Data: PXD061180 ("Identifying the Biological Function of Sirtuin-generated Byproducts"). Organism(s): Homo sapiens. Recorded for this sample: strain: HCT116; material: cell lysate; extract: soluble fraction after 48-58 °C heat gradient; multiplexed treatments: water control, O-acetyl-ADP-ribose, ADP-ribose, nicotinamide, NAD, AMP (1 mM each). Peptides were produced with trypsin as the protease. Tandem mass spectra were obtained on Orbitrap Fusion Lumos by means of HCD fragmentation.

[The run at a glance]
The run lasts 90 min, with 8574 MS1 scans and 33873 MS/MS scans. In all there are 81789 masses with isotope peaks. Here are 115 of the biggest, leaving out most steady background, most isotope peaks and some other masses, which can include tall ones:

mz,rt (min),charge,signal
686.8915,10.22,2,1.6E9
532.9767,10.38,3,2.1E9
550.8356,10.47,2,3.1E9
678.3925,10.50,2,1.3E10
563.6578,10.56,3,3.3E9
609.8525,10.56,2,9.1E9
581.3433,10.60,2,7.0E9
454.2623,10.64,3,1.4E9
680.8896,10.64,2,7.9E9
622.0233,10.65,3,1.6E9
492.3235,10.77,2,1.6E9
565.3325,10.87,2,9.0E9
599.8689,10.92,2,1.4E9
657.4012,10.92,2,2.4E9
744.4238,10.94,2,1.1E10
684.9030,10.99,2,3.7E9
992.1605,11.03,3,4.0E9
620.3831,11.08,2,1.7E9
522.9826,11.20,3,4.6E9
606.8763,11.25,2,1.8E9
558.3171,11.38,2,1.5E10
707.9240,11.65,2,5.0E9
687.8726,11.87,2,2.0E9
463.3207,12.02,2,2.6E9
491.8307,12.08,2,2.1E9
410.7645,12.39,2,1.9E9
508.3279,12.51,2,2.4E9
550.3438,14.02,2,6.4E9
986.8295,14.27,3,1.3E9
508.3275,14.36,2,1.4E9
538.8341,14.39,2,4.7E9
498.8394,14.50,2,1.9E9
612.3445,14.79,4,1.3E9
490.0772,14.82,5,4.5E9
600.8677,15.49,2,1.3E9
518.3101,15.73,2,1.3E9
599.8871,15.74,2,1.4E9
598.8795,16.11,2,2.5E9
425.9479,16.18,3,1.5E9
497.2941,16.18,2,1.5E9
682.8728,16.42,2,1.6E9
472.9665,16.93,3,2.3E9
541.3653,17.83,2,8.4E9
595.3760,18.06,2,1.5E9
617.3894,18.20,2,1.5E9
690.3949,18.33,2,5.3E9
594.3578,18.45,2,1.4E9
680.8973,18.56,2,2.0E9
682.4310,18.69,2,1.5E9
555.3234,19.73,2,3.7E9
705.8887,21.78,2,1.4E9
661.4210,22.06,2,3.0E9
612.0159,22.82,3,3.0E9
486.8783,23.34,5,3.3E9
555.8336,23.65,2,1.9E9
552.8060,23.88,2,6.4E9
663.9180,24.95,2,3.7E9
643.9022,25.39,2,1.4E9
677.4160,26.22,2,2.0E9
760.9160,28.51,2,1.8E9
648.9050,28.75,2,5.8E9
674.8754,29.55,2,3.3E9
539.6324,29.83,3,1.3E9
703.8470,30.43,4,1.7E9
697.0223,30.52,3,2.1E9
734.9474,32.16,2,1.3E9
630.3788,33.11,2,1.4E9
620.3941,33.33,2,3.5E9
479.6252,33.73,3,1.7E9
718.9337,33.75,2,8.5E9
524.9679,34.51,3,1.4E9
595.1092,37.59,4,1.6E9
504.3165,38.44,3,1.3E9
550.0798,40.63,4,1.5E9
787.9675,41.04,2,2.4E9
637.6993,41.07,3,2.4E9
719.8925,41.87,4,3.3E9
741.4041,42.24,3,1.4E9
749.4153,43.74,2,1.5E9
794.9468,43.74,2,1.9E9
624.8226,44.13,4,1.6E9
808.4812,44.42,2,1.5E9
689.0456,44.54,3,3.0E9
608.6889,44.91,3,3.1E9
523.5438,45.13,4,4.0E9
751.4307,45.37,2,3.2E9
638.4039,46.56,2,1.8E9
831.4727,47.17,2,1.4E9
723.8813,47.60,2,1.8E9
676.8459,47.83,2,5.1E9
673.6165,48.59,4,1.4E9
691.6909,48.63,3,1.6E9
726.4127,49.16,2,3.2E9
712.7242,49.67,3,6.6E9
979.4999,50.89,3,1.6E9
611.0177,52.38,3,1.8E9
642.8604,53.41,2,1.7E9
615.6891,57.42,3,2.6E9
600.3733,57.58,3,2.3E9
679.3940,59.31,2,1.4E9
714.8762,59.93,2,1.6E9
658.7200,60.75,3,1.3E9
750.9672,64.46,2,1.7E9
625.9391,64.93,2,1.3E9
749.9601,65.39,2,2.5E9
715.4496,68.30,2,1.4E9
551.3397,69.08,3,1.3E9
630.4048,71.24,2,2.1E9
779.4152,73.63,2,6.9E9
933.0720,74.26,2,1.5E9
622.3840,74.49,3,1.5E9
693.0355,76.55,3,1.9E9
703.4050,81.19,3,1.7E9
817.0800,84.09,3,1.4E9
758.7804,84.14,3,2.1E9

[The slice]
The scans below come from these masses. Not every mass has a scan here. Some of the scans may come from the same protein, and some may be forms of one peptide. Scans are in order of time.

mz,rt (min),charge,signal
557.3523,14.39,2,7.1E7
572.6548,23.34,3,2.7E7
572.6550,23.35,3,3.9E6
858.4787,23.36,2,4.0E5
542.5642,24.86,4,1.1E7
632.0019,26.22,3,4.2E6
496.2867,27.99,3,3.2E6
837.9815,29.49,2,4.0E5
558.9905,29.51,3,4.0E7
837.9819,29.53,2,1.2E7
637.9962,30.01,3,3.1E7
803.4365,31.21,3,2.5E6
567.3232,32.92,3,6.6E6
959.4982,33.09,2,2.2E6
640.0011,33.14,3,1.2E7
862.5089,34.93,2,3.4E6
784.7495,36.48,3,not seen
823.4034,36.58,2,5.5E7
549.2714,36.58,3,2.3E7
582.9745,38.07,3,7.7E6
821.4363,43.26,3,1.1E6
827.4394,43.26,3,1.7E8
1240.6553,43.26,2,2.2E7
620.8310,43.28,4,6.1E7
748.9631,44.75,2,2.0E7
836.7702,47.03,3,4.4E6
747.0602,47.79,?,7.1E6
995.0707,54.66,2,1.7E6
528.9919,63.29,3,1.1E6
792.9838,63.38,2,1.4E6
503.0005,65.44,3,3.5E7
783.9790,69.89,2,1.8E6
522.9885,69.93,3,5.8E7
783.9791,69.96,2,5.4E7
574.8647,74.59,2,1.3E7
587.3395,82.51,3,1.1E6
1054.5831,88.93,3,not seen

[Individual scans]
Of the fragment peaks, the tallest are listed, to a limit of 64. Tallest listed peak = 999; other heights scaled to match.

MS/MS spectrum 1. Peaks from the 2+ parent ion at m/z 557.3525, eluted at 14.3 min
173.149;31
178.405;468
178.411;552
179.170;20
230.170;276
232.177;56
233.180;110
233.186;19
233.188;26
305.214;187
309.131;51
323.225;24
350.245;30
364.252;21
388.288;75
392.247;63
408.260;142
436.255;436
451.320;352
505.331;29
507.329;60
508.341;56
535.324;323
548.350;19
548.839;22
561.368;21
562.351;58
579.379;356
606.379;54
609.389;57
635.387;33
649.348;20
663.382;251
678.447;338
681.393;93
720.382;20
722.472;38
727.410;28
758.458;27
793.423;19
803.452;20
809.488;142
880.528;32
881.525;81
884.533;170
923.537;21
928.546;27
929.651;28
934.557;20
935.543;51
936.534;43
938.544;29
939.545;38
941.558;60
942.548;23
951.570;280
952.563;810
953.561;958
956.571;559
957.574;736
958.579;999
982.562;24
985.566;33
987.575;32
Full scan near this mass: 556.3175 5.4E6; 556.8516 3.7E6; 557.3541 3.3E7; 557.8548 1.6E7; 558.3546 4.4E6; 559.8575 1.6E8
Interpreted peaks: -
ID: none found

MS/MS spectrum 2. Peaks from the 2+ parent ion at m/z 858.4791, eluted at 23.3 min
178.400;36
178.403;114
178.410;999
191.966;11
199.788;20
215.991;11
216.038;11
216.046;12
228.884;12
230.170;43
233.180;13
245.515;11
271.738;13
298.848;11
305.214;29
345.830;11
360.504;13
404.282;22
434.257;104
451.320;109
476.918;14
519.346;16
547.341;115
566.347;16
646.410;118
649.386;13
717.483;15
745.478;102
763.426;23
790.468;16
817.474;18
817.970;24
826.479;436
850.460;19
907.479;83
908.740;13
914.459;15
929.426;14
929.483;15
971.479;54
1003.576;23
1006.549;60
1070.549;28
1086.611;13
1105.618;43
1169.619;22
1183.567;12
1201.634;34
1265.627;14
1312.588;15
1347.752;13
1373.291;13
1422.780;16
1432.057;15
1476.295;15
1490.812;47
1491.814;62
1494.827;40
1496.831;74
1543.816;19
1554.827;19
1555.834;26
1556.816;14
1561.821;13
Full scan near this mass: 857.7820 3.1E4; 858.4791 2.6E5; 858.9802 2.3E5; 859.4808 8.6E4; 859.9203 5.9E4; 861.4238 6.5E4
Interpreted peaks: 305.214 [cleaved tag] | 434.257 [b1] | 451.320 [y1] | 519.346 [a2] | 547.341 [b2] | 566.347 [y2] | 646.410 [b3] | 649.386 [y3-CH4SO] | 717.483 [a4] | 745.478 [b4] | 763.426 [y4-CH4SO] | 826.479 [precursor-CH4SO^2+] | 850.460 [y5-CH4SO] | 907.479 [y6-CH4SO] | 914.459 [y5] | 971.479 [y6] | 1003.576 [b7] | 1006.549 [y7-CH4SO] | 1070.549 [y7] | 1086.611 [b8-CH4SO] | 1105.618 [y8-CH4SO] | 1169.619 [y8] | 1201.634 [b9-CH4SO] | 1265.627 [b9]
ID: (tmtpro)-EIVVGSNM(ox)DK(tmtpro)
Confidence: 0.99
Protein: Cyclin-dependent kinase 11B (CDK11B, P21127) (or a close relative)

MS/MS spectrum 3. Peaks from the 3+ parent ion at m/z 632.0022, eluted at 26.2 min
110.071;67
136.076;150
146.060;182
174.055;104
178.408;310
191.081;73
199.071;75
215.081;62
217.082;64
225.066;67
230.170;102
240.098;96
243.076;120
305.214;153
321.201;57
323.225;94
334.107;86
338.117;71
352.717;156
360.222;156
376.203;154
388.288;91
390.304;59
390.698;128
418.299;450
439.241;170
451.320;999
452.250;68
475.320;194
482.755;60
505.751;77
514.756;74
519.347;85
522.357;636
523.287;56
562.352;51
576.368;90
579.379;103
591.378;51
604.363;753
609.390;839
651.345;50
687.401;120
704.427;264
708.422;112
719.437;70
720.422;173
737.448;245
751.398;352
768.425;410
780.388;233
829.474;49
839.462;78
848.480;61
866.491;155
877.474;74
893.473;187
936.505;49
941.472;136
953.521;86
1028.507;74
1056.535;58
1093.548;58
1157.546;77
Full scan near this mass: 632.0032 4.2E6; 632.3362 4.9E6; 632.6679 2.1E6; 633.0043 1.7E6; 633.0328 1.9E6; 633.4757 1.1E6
Interpreted peaks: 199.071 [SE-H2O internal] | 217.082 [SE internal] | 305.214 [cleaved tag] | 334.107 [GEM(ox) internal] | 338.117 [M(ox)W(kyn) internal] | 360.222 [y4-H2O^2+] | 390.304 [a1] | 418.299 [b1] | 451.320 [y1] | 475.320 [b2] | 522.357 [y2] | 576.368 [a3] | 591.378 [y3-H2O] | 604.363 [b3] | 609.390 [y3] | 687.401 [b4-CH4SO] | 719.437 [y4-H2O] | 720.422 [y4-NH3] | 737.448 [y4] | 751.398 [b4] | 848.480 [y5-H2O] | 866.491 [y5] | 877.474 [b5-CH4SO] | 936.505 [y6-NH3] | 941.472 [b5] | 953.521 [y6] | 1028.507 [b6] | 1093.548 [b7-CH4SO] | 1157.546 [b7]
ID: (tmtpro)-LGEM(ox)W(kyn)SEQSAK(tmtpro)
Confidence: 0.90
Protein: High mobility group protein B2 (HMGB2, P26583)

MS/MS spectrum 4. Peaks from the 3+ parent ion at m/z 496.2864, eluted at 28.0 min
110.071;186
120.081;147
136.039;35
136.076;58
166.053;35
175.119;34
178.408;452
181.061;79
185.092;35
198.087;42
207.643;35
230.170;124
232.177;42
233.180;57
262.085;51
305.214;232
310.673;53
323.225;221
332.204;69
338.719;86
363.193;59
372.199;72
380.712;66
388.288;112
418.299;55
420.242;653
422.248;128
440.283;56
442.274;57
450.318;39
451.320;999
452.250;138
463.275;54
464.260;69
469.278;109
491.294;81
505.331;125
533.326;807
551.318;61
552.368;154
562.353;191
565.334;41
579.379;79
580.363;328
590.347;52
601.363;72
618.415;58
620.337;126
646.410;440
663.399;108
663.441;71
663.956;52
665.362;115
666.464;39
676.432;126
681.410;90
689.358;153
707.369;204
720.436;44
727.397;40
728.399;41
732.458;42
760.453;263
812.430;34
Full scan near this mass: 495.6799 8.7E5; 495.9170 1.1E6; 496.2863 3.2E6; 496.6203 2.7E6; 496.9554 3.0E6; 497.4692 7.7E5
Interpreted peaks: 262.085 [NM(ox) internal] | 305.214 [cleaved tag] | 420.242 [b1] | 451.320 [y1] | 505.331 [a2] | 533.326 [b2] | 562.353 [y2-H2O] | 580.363 [y2] | 618.415 [a3] | 646.410 [b3] | 663.399 [y3-CH4SO] | 727.397 [y3] | 732.458 [a4] | 760.453 [b4]
ID: (tmtpro)-DILNM(ox)EK(tmtpro)
Confidence: 0.90
Protein: Carbamoyl-phosphate synthase [ammonia], mitochondrial (CPS1, P31327)

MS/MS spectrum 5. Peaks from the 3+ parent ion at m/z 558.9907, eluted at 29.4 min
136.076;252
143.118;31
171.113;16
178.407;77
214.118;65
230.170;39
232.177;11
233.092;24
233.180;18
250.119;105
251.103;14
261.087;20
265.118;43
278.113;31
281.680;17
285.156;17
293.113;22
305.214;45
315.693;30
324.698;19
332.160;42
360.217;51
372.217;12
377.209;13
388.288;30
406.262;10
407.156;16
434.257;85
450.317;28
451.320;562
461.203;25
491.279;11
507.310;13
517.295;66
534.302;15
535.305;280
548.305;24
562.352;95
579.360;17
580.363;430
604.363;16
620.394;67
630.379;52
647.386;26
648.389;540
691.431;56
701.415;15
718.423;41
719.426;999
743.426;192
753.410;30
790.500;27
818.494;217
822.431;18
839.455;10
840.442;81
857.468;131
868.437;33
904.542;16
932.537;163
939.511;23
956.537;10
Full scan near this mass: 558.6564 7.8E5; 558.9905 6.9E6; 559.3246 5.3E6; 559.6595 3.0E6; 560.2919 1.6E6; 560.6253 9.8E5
Interpreted peaks: 136.076 [immonium Y] | 143.118 [AV-CO internal] | 171.113 [AV internal] | 214.118 [VN internal] | 250.119 [NY-CO internal] | 265.118 [YE-CO internal] | 278.113 [NY internal] | 281.680 [y2-H2O^2+] | 285.156 [AVN internal] | 293.113 [YE internal] | 305.214 [cleaved tag] | 372.217 [y3^2+] | 406.262 [a1] | 407.156 [NYE internal] | 434.257 [b1] | 451.320 [y1] | 507.310 [a2] | 517.295 [b2-H2O] | 535.305 [b2] | 562.352 [y2-H2O] | 580.363 [y2] | 620.394 [a3] | 630.379 [b3-H2O] | 648.389 [b3] | 691.431 [a4] | 701.415 [b4-H2O] | 719.426 [b4] | 743.426 [y3] | 790.500 [a5] | 818.494 [b5] | 839.455 [y4-H2O] | 840.442 [y4-NH3] | 857.468 [y4] | 904.542 [a6] | 932.537 [b6] | 939.511 [y5-NH3] | 956.537 [y5]
ID: (tmtpro)-ETLAVNYEK(tmtpro)
Confidence: 0.99
Protein: Coiled-coil domain-containing protein 6 (CCDC6, Q16204)

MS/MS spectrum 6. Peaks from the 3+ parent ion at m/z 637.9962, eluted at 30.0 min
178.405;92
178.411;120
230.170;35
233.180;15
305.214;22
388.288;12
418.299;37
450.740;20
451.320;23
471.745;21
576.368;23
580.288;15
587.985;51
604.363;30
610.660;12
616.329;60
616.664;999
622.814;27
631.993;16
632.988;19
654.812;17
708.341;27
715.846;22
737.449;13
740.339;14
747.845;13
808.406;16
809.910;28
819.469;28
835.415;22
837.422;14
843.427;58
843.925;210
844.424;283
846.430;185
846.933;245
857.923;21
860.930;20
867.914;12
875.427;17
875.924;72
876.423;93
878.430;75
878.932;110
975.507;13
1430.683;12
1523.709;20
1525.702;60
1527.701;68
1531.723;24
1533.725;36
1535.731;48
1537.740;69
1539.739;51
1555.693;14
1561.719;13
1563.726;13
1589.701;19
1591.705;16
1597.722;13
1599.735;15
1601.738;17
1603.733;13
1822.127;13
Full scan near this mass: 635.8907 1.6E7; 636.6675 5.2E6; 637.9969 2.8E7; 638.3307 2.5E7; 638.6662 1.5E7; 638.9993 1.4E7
Interpreted peaks: 305.214 [cleaved tag] | 418.299 [b1] | 451.320 [y1] | 576.368 [a3] | 604.363 [b3] | 616.664 [precursor-CH4SO^3+] | 622.814 [y8-CH4SO^2+] | 631.993 [precursor-H2O^3+] | 654.812 [y8^2+] | 715.846 [y10-CH4SO^2+] | 737.449 [y4] | 747.845 [y10^2+] | 975.507 [y6] | 1430.683 [y10-CH4SO]
ID: (tmtpro)-LGEM(ox)WSEQSAK(tmtpro) with a sodium ion in place of a proton (+21.982 Da) (unlocalised)
Confidence: 0.30
Protein: High mobility group protein B2 (HMGB2, P26583), if the peptide is right

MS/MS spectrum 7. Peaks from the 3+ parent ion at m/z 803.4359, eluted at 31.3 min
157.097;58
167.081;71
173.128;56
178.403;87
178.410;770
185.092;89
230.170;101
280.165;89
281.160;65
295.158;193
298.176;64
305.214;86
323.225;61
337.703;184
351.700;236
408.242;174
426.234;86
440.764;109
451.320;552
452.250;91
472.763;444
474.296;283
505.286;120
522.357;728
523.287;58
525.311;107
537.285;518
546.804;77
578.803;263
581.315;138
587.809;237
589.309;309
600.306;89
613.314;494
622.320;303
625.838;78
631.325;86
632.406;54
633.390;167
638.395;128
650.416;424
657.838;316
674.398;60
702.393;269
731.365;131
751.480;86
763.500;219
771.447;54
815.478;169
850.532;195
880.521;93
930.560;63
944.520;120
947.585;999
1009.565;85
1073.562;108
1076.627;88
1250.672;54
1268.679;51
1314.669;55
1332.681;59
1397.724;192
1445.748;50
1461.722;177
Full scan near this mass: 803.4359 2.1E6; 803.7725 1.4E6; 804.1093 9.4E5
Interpreted peaks: 157.097 [PS-CO internal] | 167.081 [PS-H2O internal] | 185.092 [PS internal] | 280.165 [PSL-H2O internal] | 295.158 [b2^2+] | 298.176 [PSL internal] | 305.214 [cleaved tag] | 351.700 [b3^2+] | 408.242 [b4^2+] | 426.234 [PSLQ internal] | 451.320 [y1] | 452.250 [b1] | 472.763 [b5^2+] | 474.296 [y6^2+] | 522.357 [y2] | 525.311 [b2-CH4SO] | 537.285 [b6^2+] | 578.803 [b7-H2O^2+] | 587.809 [b7^2+] | 589.309 [b2] | 622.320 [b8-H2O^2+] | 631.325 [b8^2+] | 632.406 [y3-H2O] | 633.390 [y3-NH3] | 638.395 [b3-CH4SO] | 650.416 [y3] | 657.838 [b9-H2O^2+] | 674.398 [a3] | 702.393 [b3] | 731.365 [b10^2+] | 751.480 [b4-CH4SO] | 763.500 [y4] | 815.478 [b4] | 850.532 [y5] | 880.521 [b5-CH4SO] | 930.560 [y6-NH3] | 944.520 [b5] | 947.585 [y6] | 1009.565 [b6-CH4SO] | 1073.562 [b6] | 1076.627 [y7] | 1268.679 [b9-CH4SO] | 1314.669 [b9-H2O] | 1332.681 [b9] | 1397.724 [b10-CH4SO] | 1461.722 [b10]
ID: (tmtpro)-M(ox)HILEETSAEPSLQAK(tmtpro)
Confidence: 0.99
Protein: Myocardin-related transcription factor A (MRTFA, Q969V6)

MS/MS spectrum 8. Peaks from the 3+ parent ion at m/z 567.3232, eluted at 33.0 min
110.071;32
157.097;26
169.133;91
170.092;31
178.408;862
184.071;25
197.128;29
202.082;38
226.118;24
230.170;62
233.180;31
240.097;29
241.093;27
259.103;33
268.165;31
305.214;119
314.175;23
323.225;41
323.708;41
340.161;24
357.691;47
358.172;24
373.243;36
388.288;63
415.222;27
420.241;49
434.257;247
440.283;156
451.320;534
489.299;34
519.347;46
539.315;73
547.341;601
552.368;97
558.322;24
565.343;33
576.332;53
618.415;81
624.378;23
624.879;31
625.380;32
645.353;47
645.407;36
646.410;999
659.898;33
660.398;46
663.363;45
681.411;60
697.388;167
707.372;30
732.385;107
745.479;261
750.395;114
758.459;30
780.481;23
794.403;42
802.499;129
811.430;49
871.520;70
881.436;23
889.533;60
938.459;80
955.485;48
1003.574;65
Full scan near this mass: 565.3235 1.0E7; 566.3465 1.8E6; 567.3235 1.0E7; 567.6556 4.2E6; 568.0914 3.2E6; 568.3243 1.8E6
Relative to scan 2, the neutral mass is about 16.00 Da lighter. Recurring here: scan 2's b1, b2, b3, b4, b7 and y1. Shifted by that mass: that scan's y6 to 955.485.
Interpreted peaks: 157.097 [VG internal] | 184.071 [SN-H2O internal] | 202.082 [SN internal] | 241.093 [GSN-H2O internal] | 259.103 [GSN internal] | 305.214 [cleaved tag] | 358.172 [VGSN internal] | 434.257 [b1] | 451.320 [y1] | 519.347 [a2] | 547.341 [b2] | 618.415 [a3] | 646.410 [b3] | 697.388 [y3] | 745.479 [b4] | 794.403 [y4-NH3] | 802.499 [b5] | 811.430 [y4] | 871.520 [b6-H2O] | 881.436 [y5-NH3] | 889.533 [b6] | 938.459 [y6-NH3] | 955.485 [y6] | 1003.574 [b7]
ID: (tmtpro)-EIVVGSNMDK(tmtpro)
Confidence: 0.99
Protein: Cyclin-dependent kinase 11B (CDK11B, P21127) (or a close relative)

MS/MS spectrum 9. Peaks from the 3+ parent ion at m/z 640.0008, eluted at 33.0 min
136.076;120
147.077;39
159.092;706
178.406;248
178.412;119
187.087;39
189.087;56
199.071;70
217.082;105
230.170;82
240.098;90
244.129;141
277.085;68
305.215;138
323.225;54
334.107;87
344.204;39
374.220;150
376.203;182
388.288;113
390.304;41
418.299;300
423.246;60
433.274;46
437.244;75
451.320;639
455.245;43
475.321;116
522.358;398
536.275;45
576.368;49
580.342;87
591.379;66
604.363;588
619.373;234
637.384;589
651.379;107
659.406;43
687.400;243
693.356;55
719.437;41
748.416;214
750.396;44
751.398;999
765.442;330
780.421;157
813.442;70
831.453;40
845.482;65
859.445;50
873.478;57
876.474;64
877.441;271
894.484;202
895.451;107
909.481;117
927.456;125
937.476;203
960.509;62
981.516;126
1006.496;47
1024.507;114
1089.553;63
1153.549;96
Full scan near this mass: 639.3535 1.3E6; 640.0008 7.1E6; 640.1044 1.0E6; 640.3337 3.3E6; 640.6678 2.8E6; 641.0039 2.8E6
Compared with scan 3, this peptide measures about 24.00 Da heavier. Recurring here: scan 3's b1, b2, b3, b4, y1 and y2.
Interpreted peaks: 159.092 [immonium W] | 189.087 [SE-CO internal] | 199.071 [SE-H2O internal] | 217.082 [SE internal] | 277.085 [EM(ox) internal] | 305.215 [cleaved tag] | 334.107 [GEM(ox) internal] | 374.220 [y4-H2O^2+] | 390.304 [a1] | 418.299 [b1] | 451.320 [y1] | 475.321 [b2] | 522.358 [y2] | 576.368 [a3] | 604.363 [b3] | 619.373 [y3-H2O] | 637.384 [y3] | 687.400 [b4-CH4SO] | 748.416 [y4-NH3] | 751.398 [b4] | 765.442 [y4] | 873.478 [b5-CH4SO] | 876.474 [y5-H2O] | 894.484 [y5] | 909.481 [a5] | 937.476 [b5] | 960.509 [b6-CH4SO] | 981.516 [y6] | 1006.496 [b6-H2O] | 1024.507 [b6] | 1089.553 [b7-CH4SO] | 1153.549 [b7]
ID: (tmtpro)-LGEM(ox)WSEQS(fo)AK(tmtpro)
Confidence: 0.90
Protein: High mobility group protein B2 (HMGB2, P26583)

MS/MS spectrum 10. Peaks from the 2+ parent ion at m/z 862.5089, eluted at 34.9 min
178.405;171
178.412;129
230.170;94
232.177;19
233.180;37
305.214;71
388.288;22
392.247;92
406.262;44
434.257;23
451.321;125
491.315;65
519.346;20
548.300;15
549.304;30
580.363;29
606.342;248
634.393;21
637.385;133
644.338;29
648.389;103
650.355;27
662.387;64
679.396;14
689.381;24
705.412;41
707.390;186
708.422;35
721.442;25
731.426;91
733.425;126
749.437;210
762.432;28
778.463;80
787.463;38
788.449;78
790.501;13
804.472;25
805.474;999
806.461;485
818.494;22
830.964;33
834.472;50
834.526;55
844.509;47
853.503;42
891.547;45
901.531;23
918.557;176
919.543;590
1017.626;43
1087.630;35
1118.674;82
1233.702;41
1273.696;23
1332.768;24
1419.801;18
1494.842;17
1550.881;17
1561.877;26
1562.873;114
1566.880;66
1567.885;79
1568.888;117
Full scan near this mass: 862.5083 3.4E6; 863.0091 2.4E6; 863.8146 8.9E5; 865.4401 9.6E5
Interpreted peaks: 305.214 [cleaved tag] | 392.247 [b1] | 451.321 [y1] | 491.315 [b2] | 580.363 [y2] | 606.342 [b3] | 637.385 [y3] | 679.396 [a4] | 689.381 [b4-H2O] | 707.390 [b4] | 708.422 [y4] | 778.463 [a5] | 787.463 [y5-H2O] | 788.449 [b5-H2O] | 805.474 [y5] | 806.461 [b5] | 853.503 [precursor-H2O^2+] | 891.547 [a6] | 901.531 [b6-H2O] | 918.557 [y6] | 919.543 [b6] | 1017.626 [y7] | 1087.630 [b8] | 1118.674 [y8] | 1233.702 [y9] | 1273.696 [b10] | 1332.768 [y10]
ID: (tmtpro)-SVDTVIPAGEK(tmtpro)
Confidence: 0.99
Protein: Peptidyl-glycine alpha-amidating monooxygenase (PAM, P19021)

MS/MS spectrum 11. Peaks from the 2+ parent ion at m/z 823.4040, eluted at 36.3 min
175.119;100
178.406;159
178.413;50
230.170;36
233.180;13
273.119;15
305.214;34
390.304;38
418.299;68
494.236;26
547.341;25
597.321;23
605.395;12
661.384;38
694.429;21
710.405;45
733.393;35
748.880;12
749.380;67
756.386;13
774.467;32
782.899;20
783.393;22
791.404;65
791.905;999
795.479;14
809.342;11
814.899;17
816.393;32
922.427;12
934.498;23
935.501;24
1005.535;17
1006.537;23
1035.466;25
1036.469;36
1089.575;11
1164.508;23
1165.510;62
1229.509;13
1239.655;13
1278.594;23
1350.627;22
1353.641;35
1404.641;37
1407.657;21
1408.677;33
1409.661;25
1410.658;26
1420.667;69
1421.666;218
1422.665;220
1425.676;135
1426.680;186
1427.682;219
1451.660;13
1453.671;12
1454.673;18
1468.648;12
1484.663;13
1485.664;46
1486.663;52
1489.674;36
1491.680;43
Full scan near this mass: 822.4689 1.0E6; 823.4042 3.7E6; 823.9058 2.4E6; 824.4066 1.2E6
Interpreted peaks: 175.119 [y1] | 273.119 [y2-NH3] | 305.214 [cleaved tag] | 390.304 [a1] | 418.299 [b1] | 494.236 [y4] | 547.341 [b2] | 661.384 [b3] | 774.467 [b4] | 791.404 [precursor-CH4SO^2+] | 934.498 [b5] | 935.501 [b5 13C] | 1005.535 [b6] | 1035.466 [y9-CH4SO] | 1164.508 [y10-CH4SO] | 1453.671 [b10-H2O] | 1454.673 [b10-NH3]
ID: (tmtpro)-IENLC(cam)AM(ox)GFDR
Confidence: 0.90
Protein: Ubiquitin-conjugating enzyme E2 K (UBE2K, P61086)

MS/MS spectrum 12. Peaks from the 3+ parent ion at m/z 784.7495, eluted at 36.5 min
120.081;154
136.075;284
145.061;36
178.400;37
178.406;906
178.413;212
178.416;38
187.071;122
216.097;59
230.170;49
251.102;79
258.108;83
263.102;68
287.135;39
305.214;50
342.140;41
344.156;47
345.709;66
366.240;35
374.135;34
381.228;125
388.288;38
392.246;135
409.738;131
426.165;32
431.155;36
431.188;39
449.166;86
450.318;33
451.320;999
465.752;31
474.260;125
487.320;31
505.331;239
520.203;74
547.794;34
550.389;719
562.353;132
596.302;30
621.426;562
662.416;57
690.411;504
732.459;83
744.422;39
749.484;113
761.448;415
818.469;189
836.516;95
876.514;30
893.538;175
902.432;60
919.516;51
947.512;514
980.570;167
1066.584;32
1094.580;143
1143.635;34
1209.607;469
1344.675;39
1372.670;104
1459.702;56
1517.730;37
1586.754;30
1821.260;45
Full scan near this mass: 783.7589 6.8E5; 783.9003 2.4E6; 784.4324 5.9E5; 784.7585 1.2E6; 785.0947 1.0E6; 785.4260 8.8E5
Interpreted peaks: 120.081 [immonium F] | 136.075 [immonium Y] | 145.061 [SG internal] | 187.071 [GE internal] | 216.097 [SQ internal] | 251.102 [YS internal] | 258.108 [AGE internal] | 263.102 [FD internal] | 287.135 [SQA internal] | 305.214 [cleaved tag] | 344.156 [GSQA internal] | 392.246 [b1] | 426.165 [FDY internal] | 449.166 [GEFD internal] | 451.320 [y1] | 487.320 [b2-H2O] | 505.331 [b2] | 550.389 [y2] | 562.353 [b3] | 621.426 [y3] | 662.416 [a4] | 690.411 [b4] | 732.459 [y4-NH3] | 744.422 [b5-NH3] | 749.484 [y4] | 761.448 [b5] | 818.469 [b6] | 836.516 [y5] | 876.514 [y6-NH3] | 893.538 [y6] | 919.516 [a7] | 947.512 [b7] | 980.570 [y7] | 1066.584 [a8] | 1094.580 [b8] | 1143.635 [y8] | 1209.607 [b9] | 1344.675 [a10] | 1372.670 [b10] | 1459.702 [b11]
ID: (tmtpro)-SIGQAGEFDYSGSQAVK(tmtpro)
Confidence: 0.99
Protein: Carbamoyl-phosphate synthase [ammonia], mitochondrial (CPS1, P31327)

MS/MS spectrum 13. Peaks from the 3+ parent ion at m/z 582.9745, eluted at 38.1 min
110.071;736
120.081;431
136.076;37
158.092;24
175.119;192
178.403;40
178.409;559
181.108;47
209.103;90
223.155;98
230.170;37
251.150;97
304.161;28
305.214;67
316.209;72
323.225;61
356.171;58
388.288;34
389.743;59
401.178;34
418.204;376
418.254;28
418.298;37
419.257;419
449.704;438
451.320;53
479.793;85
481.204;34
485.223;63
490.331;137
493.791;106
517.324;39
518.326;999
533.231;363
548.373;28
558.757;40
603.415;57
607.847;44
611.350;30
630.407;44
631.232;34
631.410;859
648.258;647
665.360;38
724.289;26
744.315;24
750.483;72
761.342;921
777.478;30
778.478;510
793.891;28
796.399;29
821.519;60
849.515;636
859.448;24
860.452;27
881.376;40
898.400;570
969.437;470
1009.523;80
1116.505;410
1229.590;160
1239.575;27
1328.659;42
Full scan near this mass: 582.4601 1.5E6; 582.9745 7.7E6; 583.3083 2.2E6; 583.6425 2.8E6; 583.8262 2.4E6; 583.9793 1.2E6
Interpreted peaks: 110.071 [immonium H] | 120.081 [immonium F] | 158.092 [y1-NH3] | 175.119 [y1] | 181.108 [AH-CO internal] | 209.103 [AH internal] | 223.155 [HL-CO internal] | 251.150 [HL internal] | 304.161 [y2] | 305.214 [cleaved tag] | 356.171 [FAH internal] | 401.178 [y3-NH3] | 418.204 [y3] | 419.257 [b1] | 449.704 [y7^2+] | 481.204 [HLDD internal] | 485.223 [y8^2+] | 490.331 [a2] | 493.791 [b6^2+] | 518.326 [b2] | 533.231 [y4] | 558.757 [y9^2+] | 603.415 [a3] | 607.847 [b8^2+] | 631.232 [y5-NH3] | 631.410 [b3] | 648.258 [y5] | 665.360 [b9^2+] | 744.315 [y6-NH3] | 750.483 [a4] | 761.342 [y6] | 778.478 [b4] | 821.519 [a5] | 849.515 [b5] | 881.376 [y7-NH3] | 898.400 [y7] | 969.437 [y8] | 1116.505 [y9] | 1229.590 [y10] | 1328.659 [y11]
ID: (tmtpro)-NVLFAHLDDNER
Confidence: 0.99
Protein: cAMP-dependent protein kinase type I-beta regulatory subunit (PRKAR1B, P31321)

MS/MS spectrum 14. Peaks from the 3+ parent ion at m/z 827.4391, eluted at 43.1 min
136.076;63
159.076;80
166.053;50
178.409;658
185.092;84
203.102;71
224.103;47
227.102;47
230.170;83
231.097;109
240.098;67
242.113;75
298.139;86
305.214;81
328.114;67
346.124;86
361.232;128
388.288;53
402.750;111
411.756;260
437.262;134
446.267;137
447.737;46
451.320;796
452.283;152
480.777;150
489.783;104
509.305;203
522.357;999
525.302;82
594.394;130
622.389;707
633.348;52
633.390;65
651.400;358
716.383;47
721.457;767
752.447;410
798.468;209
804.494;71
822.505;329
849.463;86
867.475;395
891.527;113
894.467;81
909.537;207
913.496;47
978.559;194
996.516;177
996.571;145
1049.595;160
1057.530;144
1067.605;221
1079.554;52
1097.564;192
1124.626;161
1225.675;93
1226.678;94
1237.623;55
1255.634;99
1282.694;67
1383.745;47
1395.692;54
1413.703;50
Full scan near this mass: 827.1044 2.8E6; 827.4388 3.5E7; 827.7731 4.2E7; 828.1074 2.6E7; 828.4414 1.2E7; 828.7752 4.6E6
Interpreted peaks: 159.076 [SA internal] | 185.092 [TT-H2O internal] | 203.102 [TT internal] | 231.097 [TE internal] | 305.214 [cleaved tag] | 328.114 [TED-H2O internal] | 346.124 [TED internal] | 451.320 [y1] | 452.283 [b1] | 509.305 [b2] | 522.357 [y2] | 594.394 [a3] | 622.389 [b3] | 633.390 [y3-H2O] | 651.400 [y3] | 721.457 [b4] | 752.447 [y4] | 804.494 [b5-H2O] | 822.505 [b5] | 849.463 [y5-H2O] | 867.475 [y5] | 891.527 [b6-H2O] | 909.537 [b6] | 978.559 [b7-H2O] | 996.516 [y6] | 996.571 [b7] | 1049.595 [b8-H2O] | 1067.605 [b8] | 1079.554 [y7-H2O] | 1097.564 [y7] | 1124.626 [b9] | 1225.675 [b10] | 1226.678 [b10 13C] | 1237.623 [y9-H2O] | 1255.634 [y9] | 1282.694 [b11] | 1383.745 [b12] | 1395.692 [y11-H2O] | 1413.703 [y11]
ID: (tmtpro)-FGIVTSSAGTGTTEDTEAK(tmtpro)
Confidence: 0.99
Protein: SAP domain-containing ribonucleoprotein (SARNP, P82979)

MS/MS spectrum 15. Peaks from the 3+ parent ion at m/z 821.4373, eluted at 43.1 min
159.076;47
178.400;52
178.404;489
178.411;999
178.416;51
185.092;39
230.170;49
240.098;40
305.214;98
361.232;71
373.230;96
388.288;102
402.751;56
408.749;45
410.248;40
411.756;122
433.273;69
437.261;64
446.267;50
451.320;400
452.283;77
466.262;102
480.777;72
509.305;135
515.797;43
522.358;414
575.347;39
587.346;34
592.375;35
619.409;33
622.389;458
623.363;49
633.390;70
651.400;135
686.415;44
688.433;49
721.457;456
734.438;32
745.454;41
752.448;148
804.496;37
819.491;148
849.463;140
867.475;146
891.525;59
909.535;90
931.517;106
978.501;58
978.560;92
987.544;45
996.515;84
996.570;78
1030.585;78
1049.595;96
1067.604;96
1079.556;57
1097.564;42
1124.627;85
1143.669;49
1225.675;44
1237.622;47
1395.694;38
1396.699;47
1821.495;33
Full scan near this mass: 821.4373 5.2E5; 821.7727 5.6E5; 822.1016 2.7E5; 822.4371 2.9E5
Interpreted peaks: -
ID: no confident match

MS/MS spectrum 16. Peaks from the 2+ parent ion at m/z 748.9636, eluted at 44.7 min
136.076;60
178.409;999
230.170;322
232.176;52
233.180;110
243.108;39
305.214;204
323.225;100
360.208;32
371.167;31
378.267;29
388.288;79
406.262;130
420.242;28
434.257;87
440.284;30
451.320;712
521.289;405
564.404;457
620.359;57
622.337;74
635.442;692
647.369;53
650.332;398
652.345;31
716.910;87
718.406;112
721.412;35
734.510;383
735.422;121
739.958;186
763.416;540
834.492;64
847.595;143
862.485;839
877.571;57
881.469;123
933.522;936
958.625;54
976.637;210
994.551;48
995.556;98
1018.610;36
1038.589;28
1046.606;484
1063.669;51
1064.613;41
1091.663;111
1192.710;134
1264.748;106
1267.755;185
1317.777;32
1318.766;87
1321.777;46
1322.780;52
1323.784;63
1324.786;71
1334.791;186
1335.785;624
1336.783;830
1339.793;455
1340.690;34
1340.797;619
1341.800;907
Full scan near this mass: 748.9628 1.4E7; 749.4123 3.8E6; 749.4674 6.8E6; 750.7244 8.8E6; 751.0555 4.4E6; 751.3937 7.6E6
Interpreted peaks: 305.214 [cleaved tag] | 378.267 [a1] | 406.262 [b1] | 451.320 [y1] | 521.289 [b2] | 564.404 [y2] | 622.337 [a3] | 635.442 [y3] | 650.332 [b3] | 734.510 [y4] | 735.422 [a4] | 739.958 [precursor-H2O^2+] | 763.416 [b4] | 834.492 [a5] | 847.595 [y5] | 862.485 [b5] | 933.522 [b6] | 958.625 [y6-H2O] | 976.637 [y6] | 1018.610 [a7] | 1046.606 [b7] | 1091.663 [y7]
ID: (tmtpro)-TDEIVALK(tmtpro)
Confidence: 0.99
Protein: Cyclin-dependent kinase 11B (CDK11B, P21127) (or a close relative)

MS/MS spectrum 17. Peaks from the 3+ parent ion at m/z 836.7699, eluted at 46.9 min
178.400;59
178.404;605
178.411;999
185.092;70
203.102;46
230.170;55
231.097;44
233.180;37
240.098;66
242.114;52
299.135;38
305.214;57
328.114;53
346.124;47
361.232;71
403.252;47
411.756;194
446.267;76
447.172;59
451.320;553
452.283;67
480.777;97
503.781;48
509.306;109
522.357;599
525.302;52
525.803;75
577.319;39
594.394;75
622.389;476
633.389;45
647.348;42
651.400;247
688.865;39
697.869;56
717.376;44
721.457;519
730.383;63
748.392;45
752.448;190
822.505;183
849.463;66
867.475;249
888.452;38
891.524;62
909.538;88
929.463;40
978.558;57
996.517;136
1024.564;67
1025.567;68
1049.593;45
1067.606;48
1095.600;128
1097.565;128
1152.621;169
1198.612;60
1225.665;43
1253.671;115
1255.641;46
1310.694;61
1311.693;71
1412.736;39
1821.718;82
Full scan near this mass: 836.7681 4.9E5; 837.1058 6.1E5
Relative to scan 14, this peptide measures about 27.99 Da heavier. Shared peaks include that scan's y1, y2, y3, y4, y5, y6, y7 and y9. Moved by the same mass: that scan's b7 to 1024.564, b8 to 1095.600, b9 to 1152.621, b10 to 1253.671, b11 to 1310.694.
Interpreted peaks: 185.092 [TT-H2O internal] | 203.102 [TT internal] | 231.097 [TE internal] | 305.214 [cleaved tag] | 328.114 [TED-H2O internal] | 346.124 [TED internal] | 447.172 [TTED internal] | 451.320 [y1] | 452.283 [b1] | 509.306 [b2] | 522.357 [y2] | 594.394 [a3] | 622.389 [b3] | 633.389 [y3-H2O] | 651.400 [y3] | 721.457 [b4] | 752.448 [y4] | 822.505 [b5] | 849.463 [y5-H2O] | 867.475 [y5] | 891.524 [b6-H2O] | 909.538 [b6] | 996.517 [y6] | 1024.564 [b7] | 1025.567 [b7 13C] | 1067.606 [a8] | 1095.600 [b8] | 1097.565 [y7] | 1152.621 [b9] | 1198.612 [y8] | 1253.671 [b10] | 1255.641 [y9] | 1310.694 [b11] | 1311.693 [b11 13C]
ID: (tmtpro)-FGIVTSS(fo)AGTGTTEDTEAK(tmtpro)
Confidence: 0.80
Protein: SAP domain-containing ribonucleoprotein (SARNP, P82979), if the peptide is right

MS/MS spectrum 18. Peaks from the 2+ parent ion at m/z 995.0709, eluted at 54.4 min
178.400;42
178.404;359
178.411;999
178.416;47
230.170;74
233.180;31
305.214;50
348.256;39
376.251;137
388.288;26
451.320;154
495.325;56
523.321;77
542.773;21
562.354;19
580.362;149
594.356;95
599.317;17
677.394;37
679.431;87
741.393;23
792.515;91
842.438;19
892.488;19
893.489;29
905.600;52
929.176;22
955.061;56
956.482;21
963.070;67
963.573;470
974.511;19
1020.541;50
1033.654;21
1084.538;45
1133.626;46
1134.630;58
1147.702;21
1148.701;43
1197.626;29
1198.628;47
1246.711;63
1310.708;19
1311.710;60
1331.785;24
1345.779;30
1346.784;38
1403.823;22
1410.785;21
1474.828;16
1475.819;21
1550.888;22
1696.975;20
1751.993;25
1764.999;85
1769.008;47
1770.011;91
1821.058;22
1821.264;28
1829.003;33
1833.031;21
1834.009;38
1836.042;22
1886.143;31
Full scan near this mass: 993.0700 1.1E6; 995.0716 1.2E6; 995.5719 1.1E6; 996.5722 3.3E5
Interpreted peaks: 305.214 [cleaved tag] | 348.256 [a1] | 376.251 [b1] | 451.320 [y1] | 495.325 [a2] | 523.321 [b2] | 562.354 [y2-H2O] | 580.362 [y2] | 594.356 [b3] | 677.394 [b4-CH4SO] | 679.431 [y3] | 741.393 [b4] | 792.515 [y4] | 842.438 [b5] | 892.488 [b6-CH4SO] | 905.600 [y5] | 956.482 [b6] | 963.070 [precursor-CH4SO^2+] | 1020.541 [b7-CH4SO] | 1033.654 [y6] | 1084.538 [b7] | 1133.626 [b8-CH4SO] | 1134.630 [b8-CH4SO 13C] | 1147.702 [y7] | 1197.626 [b8] | 1246.711 [b9-CH4SO] | 1310.708 [b9] | 1331.785 [y9-CH4SO] | 1345.779 [b10-CH4SO] | 1346.784 [b10-CH4SO 13C] | 1474.828 [b11-CH4SO] | 1475.819 [b11-CH4SO 13C]
ID: (tmtpro)-AFAM(ox)TNQILVEK(tmtpro)
Confidence: 0.99
Protein: Carbamoyl-phosphate synthase [ammonia], mitochondrial (CPS1, P31327)

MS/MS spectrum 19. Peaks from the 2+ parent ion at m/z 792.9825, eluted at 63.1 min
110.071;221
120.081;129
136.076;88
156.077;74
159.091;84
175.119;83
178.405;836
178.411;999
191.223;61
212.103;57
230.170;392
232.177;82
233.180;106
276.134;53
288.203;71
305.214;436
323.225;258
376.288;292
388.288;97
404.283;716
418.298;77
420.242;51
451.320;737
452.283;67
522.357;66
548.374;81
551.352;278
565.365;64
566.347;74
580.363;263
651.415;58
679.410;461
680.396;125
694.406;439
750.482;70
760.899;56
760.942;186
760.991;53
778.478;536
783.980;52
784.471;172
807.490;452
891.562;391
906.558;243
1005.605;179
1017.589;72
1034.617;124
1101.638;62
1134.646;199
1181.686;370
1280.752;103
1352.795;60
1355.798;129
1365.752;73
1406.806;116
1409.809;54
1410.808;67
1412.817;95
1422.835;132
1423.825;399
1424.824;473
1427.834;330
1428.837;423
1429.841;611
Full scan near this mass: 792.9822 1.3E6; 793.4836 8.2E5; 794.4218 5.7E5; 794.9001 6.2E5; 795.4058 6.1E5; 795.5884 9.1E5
Interpreted peaks: 120.081 [immonium F] | 276.134 [FQ internal] | 305.214 [cleaved tag] | 376.288 [a1] | 404.283 [b1] | 451.320 [y1] | 551.352 [b2] | 580.363 [y2] | 651.415 [a3] | 679.410 [b3] | 694.406 [y3] | 750.482 [a4] | 778.478 [b4] | 783.980 [precursor-H2O^2+] | 784.471 [precursor-NH3^2+] | 807.490 [y4] | 891.562 [b5] | 906.558 [y5] | 1005.605 [b6] | 1017.589 [y6-NH3] | 1034.617 [y6] | 1134.646 [b7] | 1181.686 [y7]
ID: (tmtpro)-VFQVLNEK(tmtpro)
Confidence: 0.99
Protein: Dual specificity protein kinase TTK (TTK, P33981)

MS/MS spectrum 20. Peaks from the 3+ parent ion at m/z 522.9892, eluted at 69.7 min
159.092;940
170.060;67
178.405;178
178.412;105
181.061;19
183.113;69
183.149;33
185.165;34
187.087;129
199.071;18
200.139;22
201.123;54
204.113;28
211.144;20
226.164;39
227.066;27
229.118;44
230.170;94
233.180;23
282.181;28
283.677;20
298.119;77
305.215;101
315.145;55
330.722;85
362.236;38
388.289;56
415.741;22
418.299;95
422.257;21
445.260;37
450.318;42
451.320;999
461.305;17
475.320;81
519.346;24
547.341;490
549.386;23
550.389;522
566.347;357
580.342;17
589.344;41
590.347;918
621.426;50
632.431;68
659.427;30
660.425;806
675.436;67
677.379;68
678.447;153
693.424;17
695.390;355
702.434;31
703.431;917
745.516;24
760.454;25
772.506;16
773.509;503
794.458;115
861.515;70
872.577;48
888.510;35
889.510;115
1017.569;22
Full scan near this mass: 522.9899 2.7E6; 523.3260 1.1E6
Interpreted peaks: 201.123 [VE-CO internal] | 226.164 [y1^2+] | 229.118 [VE internal] | 283.677 [y2^2+] | 305.215 [cleaved tag] | 418.299 [b1] | 451.320 [y1] | 519.346 [a2] | 547.341 [b2] | 566.347 [y2] | 632.431 [a3] | 660.425 [b3] | 677.379 [y3-H2O] | 695.390 [y3] | 745.516 [a4] | 773.509 [b4] | 794.458 [y4] | 872.577 [b5]
ID: (tmtpro)-LEILVEDK(tmtpro)
Confidence: 0.98
Protein: Mediator of RNA polymerase II transcription subunit 14 (MED14, O60244)

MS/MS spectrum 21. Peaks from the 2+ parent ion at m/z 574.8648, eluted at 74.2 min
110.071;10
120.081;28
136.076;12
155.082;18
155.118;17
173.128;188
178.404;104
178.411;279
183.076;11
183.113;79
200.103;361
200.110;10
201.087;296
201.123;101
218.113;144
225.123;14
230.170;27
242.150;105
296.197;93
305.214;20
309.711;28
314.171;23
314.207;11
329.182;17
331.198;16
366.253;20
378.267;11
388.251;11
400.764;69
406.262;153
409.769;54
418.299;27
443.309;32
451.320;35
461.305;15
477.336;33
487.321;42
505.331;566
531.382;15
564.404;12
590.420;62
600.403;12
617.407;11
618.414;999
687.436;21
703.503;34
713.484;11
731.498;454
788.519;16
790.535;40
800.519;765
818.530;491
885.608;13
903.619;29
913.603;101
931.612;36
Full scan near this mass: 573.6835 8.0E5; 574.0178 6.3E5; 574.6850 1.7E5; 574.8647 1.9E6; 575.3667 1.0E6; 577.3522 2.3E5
Interpreted peaks: 173.128 [LS-CO internal] | 183.113 [LS-H2O internal] | 200.103 [y2-H2O] | 201.087 [y2-NH3] | 201.123 [LS internal] | 218.113 [y2] | 242.150 [IQ internal] | 296.197 [LLS-H2O internal] | 305.214 [cleaved tag] | 314.171 [y3-NH3] | 314.207 [LLS internal] | 329.182 [SIQ internal] | 331.198 [y3] | 378.267 [a1] | 406.262 [b1] | 477.336 [a2] | 487.321 [b2-H2O] | 505.331 [b2] | 590.420 [a3] | 600.403 [b3-H2O] | 618.414 [b3] | 703.503 [a4] | 713.484 [b4-H2O] | 731.498 [b4] | 790.535 [a5] | 800.519 [b5-H2O] | 818.530 [b5] | 903.619 [a6] | 913.603 [b6-H2O] | 931.612 [b6]
ID: (tmtpro)-TVLLSIQA
Confidence: 0.65
Other contenders: (tmtpro)-TVLLSLQA, 0.30
The I/L forms fit the peaks equally well.
Protein: Ubiquitin-conjugating enzyme E2 K (UBE2K, P61086) (or a close relative)

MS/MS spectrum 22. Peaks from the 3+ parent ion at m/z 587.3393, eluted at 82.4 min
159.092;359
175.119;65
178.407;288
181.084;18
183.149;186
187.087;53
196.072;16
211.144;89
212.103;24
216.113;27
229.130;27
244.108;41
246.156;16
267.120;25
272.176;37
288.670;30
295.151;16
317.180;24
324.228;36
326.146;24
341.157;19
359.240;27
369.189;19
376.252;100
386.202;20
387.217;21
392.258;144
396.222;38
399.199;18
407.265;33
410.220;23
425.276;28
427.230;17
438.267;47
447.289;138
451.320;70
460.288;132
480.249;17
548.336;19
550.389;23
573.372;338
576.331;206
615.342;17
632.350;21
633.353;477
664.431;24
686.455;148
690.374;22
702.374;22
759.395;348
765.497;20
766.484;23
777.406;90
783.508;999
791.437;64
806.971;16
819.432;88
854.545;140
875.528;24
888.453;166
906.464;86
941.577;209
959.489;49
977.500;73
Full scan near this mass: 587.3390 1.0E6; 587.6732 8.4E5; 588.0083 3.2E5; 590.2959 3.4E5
Interpreted peaks: 159.092 [immonium W] | 175.119 [y1] | 183.149 [PI-CO internal] | 211.144 [PI internal] | 216.113 [GW-CO internal] | 229.130 [y2-NH3] | 244.108 [GW internal] | 246.156 [y2] | 324.228 [PIL internal] | 359.240 [y3] | 376.252 [b1] | 392.258 [y7^2+] | 425.276 [PILT internal] | 447.289 [b2] | 460.288 [y4] | 548.336 [a3] | 573.372 [y5] | 576.331 [b3] | 615.342 [b4-H2O] | 633.353 [b4] | 686.455 [y6] | 765.497 [y7-H2O] | 766.484 [y7-NH3] | 783.508 [y7] | 791.437 [a5] | 819.432 [b5] | 854.545 [y8] | 888.453 [b6-H2O] | 906.464 [b6] | 941.577 [y9] | 959.489 [b7-H2O] | 977.500 [b7]
ID: (tmtpro)-AAEGWSAPILTLAR
Confidence: 0.99
Protein: RUN and FYVE domain-containing protein 1 (RUFY1, Q96T51)

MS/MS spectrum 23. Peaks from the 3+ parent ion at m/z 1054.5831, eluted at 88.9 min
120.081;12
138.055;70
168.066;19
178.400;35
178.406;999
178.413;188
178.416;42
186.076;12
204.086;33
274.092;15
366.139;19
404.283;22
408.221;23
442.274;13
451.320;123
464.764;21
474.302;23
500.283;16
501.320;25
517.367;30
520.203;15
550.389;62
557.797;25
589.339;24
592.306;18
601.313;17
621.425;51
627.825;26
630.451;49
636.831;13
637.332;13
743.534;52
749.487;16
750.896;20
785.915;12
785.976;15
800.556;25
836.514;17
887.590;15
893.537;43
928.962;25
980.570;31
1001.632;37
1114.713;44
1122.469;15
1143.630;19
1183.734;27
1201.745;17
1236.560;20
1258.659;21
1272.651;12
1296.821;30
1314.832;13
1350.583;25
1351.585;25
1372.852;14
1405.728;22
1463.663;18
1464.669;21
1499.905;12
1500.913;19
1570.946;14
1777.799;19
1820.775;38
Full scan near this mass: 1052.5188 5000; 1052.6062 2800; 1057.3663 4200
Against scan 12, this peptide measures about 809.50 Da heavier. Shared peaks include scan 12's y1, y2, y3, y4, y5, y6, y7 and y8. Moved by the same mass: that scan's b1 to 1201.745 (b10 here), b2 to 1314.832 (b11 here), b4 to 1499.905 (b13 here), b5 to 1570.946 (b14 here).
Interpreted peaks: 120.081 [immonium F] | 404.283 [b1] | 451.320 [y1] | 517.367 [b2] | 550.389 [y2] | 621.425 [y3] | 630.451 [b3] | 743.534 [b4] | 749.487 [y4] | 800.556 [b5] | 836.514 [y5] | 887.590 [b6] | 893.537 [y6] | 980.570 [y7] | 1001.632 [b8] | 1114.713 [b9] | 1143.630 [y8] | 1183.734 [b10-H2O] | 1201.745 [b10] | 1258.659 [y9] | 1296.821 [b11-H2O] | 1314.832 [b11] | 1405.728 [y10] | 1499.905 [b13] | 1500.913 [b13 13C] | 1570.946 [b14]
ID: (tmtpro)-VLILGSGGLSIGQAGEFDYSGSQAVK(tmtpro)
Confidence: 0.99
Protein: Carbamoyl-phosphate synthase [ammonia], mitochondrial (CPS1, P31327)

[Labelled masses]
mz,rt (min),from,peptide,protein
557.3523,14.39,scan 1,unlabelled,-
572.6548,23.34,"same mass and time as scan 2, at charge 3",(tmtpro)-EIVVGSNM(ox)DK(tmtpro),CDK11B (or a close relative)
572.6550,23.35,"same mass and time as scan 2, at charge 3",(tmtpro)-EIVVGSNM(ox)DK(tmtpro),CDK11B (or a close relative)
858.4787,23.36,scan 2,(tmtpro)-EIVVGSNM(ox)DK(tmtpro),CDK11B (or a close relative)
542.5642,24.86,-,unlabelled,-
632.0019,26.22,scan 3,(tmtpro)-LGEM(ox)W(kyn)SEQSAK(tmtpro),HMGB2
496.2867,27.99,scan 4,(tmtpro)-DILNM(ox)EK(tmtpro),CPS1
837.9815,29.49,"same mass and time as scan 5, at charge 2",(tmtpro)-ETLAVNYEK(tmtpro),CCDC6
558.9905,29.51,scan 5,(tmtpro)-ETLAVNYEK(tmtpro),CCDC6
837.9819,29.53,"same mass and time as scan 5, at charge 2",(tmtpro)-ETLAVNYEK(tmtpro),CCDC6
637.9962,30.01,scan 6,(tmtpro)-LGEM(ox)WSEQSAK(tmtpro) with a sodium ion in place of a proton (+21.982 Da) (unlocalised) (only a guess),"HMGB2, if the peptide is right"
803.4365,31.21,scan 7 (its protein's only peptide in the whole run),(tmtpro)-M(ox)HILEETSAEPSLQAK(tmtpro),MRTFA (rests on one peptide)
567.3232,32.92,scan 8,(tmtpro)-EIVVGSNMDK(tmtpro),CDK11B (or a close relative)
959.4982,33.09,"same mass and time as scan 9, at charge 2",(tmtpro)-LGEM(ox)WSEQS(fo)AK(tmtpro),HMGB2
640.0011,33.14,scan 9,(tmtpro)-LGEM(ox)WSEQS(fo)AK(tmtpro),HMGB2
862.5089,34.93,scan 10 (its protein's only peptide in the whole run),(tmtpro)-SVDTVIPAGEK(tmtpro),PAM (rests on one peptide)
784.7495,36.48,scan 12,(tmtpro)-SIGQAGEFDYSGSQAVK(tmtpro),CPS1
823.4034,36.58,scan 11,(tmtpro)-IENLC(cam)AM(ox)GFDR,UBE2K
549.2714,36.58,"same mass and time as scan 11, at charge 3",(tmtpro)-IENLC(cam)AM(ox)GFDR,UBE2K
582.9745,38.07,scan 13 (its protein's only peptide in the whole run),(tmtpro)-NVLFAHLDDNER,PRKAR1B (rests on one peptide)
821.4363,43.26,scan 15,unlabelled,-
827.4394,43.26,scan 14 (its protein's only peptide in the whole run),(tmtpro)-FGIVTSSAGTGTTEDTEAK(tmtpro),SARNP (rests on one peptide)
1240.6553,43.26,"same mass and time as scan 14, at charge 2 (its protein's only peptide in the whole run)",(tmtpro)-FGIVTSSAGTGTTEDTEAK(tmtpro),SARNP (rests on one peptide)
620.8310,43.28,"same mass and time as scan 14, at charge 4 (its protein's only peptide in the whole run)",(tmtpro)-FGIVTSSAGTGTTEDTEAK(tmtpro),SARNP (rests on one peptide)
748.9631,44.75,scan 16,(tmtpro)-TDEIVALK(tmtpro),CDK11B (or a close relative)
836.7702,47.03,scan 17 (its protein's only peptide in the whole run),(tmtpro)-FGIVTSS(fo)AGTGTTEDTEAK(tmtpro) (uncertain),"SARNP, if the peptide is right (rests on one peptide)"
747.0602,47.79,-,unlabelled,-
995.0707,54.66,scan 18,(tmtpro)-AFAM(ox)TNQILVEK(tmtpro),CPS1
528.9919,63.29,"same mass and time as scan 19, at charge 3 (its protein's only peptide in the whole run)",(tmtpro)-VFQVLNEK(tmtpro),TTK (rests on one peptide)
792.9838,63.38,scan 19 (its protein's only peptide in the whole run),(tmtpro)-VFQVLNEK(tmtpro),TTK (rests on one peptide)
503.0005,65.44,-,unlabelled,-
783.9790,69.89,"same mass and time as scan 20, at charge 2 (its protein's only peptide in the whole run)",(tmtpro)-LEILVEDK(tmtpro),MED14 (rests on one peptide)
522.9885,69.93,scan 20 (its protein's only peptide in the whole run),(tmtpro)-LEILVEDK(tmtpro),MED14 (rests on one peptide)
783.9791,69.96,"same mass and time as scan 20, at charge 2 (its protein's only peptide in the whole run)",(tmtpro)-LEILVEDK(tmtpro),MED14 (rests on one peptide)
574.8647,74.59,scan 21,(tmtpro)-TVLLSIQA (I or L uncertain),UBE2K (or a close relative)
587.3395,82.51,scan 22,(tmtpro)-AAEGWSAPILTLAR,RUFY1
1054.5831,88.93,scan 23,(tmtpro)-VLILGSGGLSIGQAGEFDYSGSQAVK(tmtpro),CPS1

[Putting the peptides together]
- Scans 2, 8 and 16: 2 peptides of Cyclin-dependent kinase 11B (CDK11B, P21127). These scans cover residues 460-467 and 502-511 of its 795 residues. Each could also come from a close relative.
- Scans 4, 12, 18 and 23: 4 peptides of Carbamoyl-phosphate synthase [ammonia], mitochondrial (CPS1, P31327). These scans cover residues 425-450, 613-624 and 883-889 of its 1500 residues.
- Scans 11 and 21: 2 peptides of Ubiquitin-conjugating enzyme E2 K (UBE2K, P61086). These scans cover residues 108-115 and 166-176 of its 200 residues. 1 of the peptides could also come from a close relative.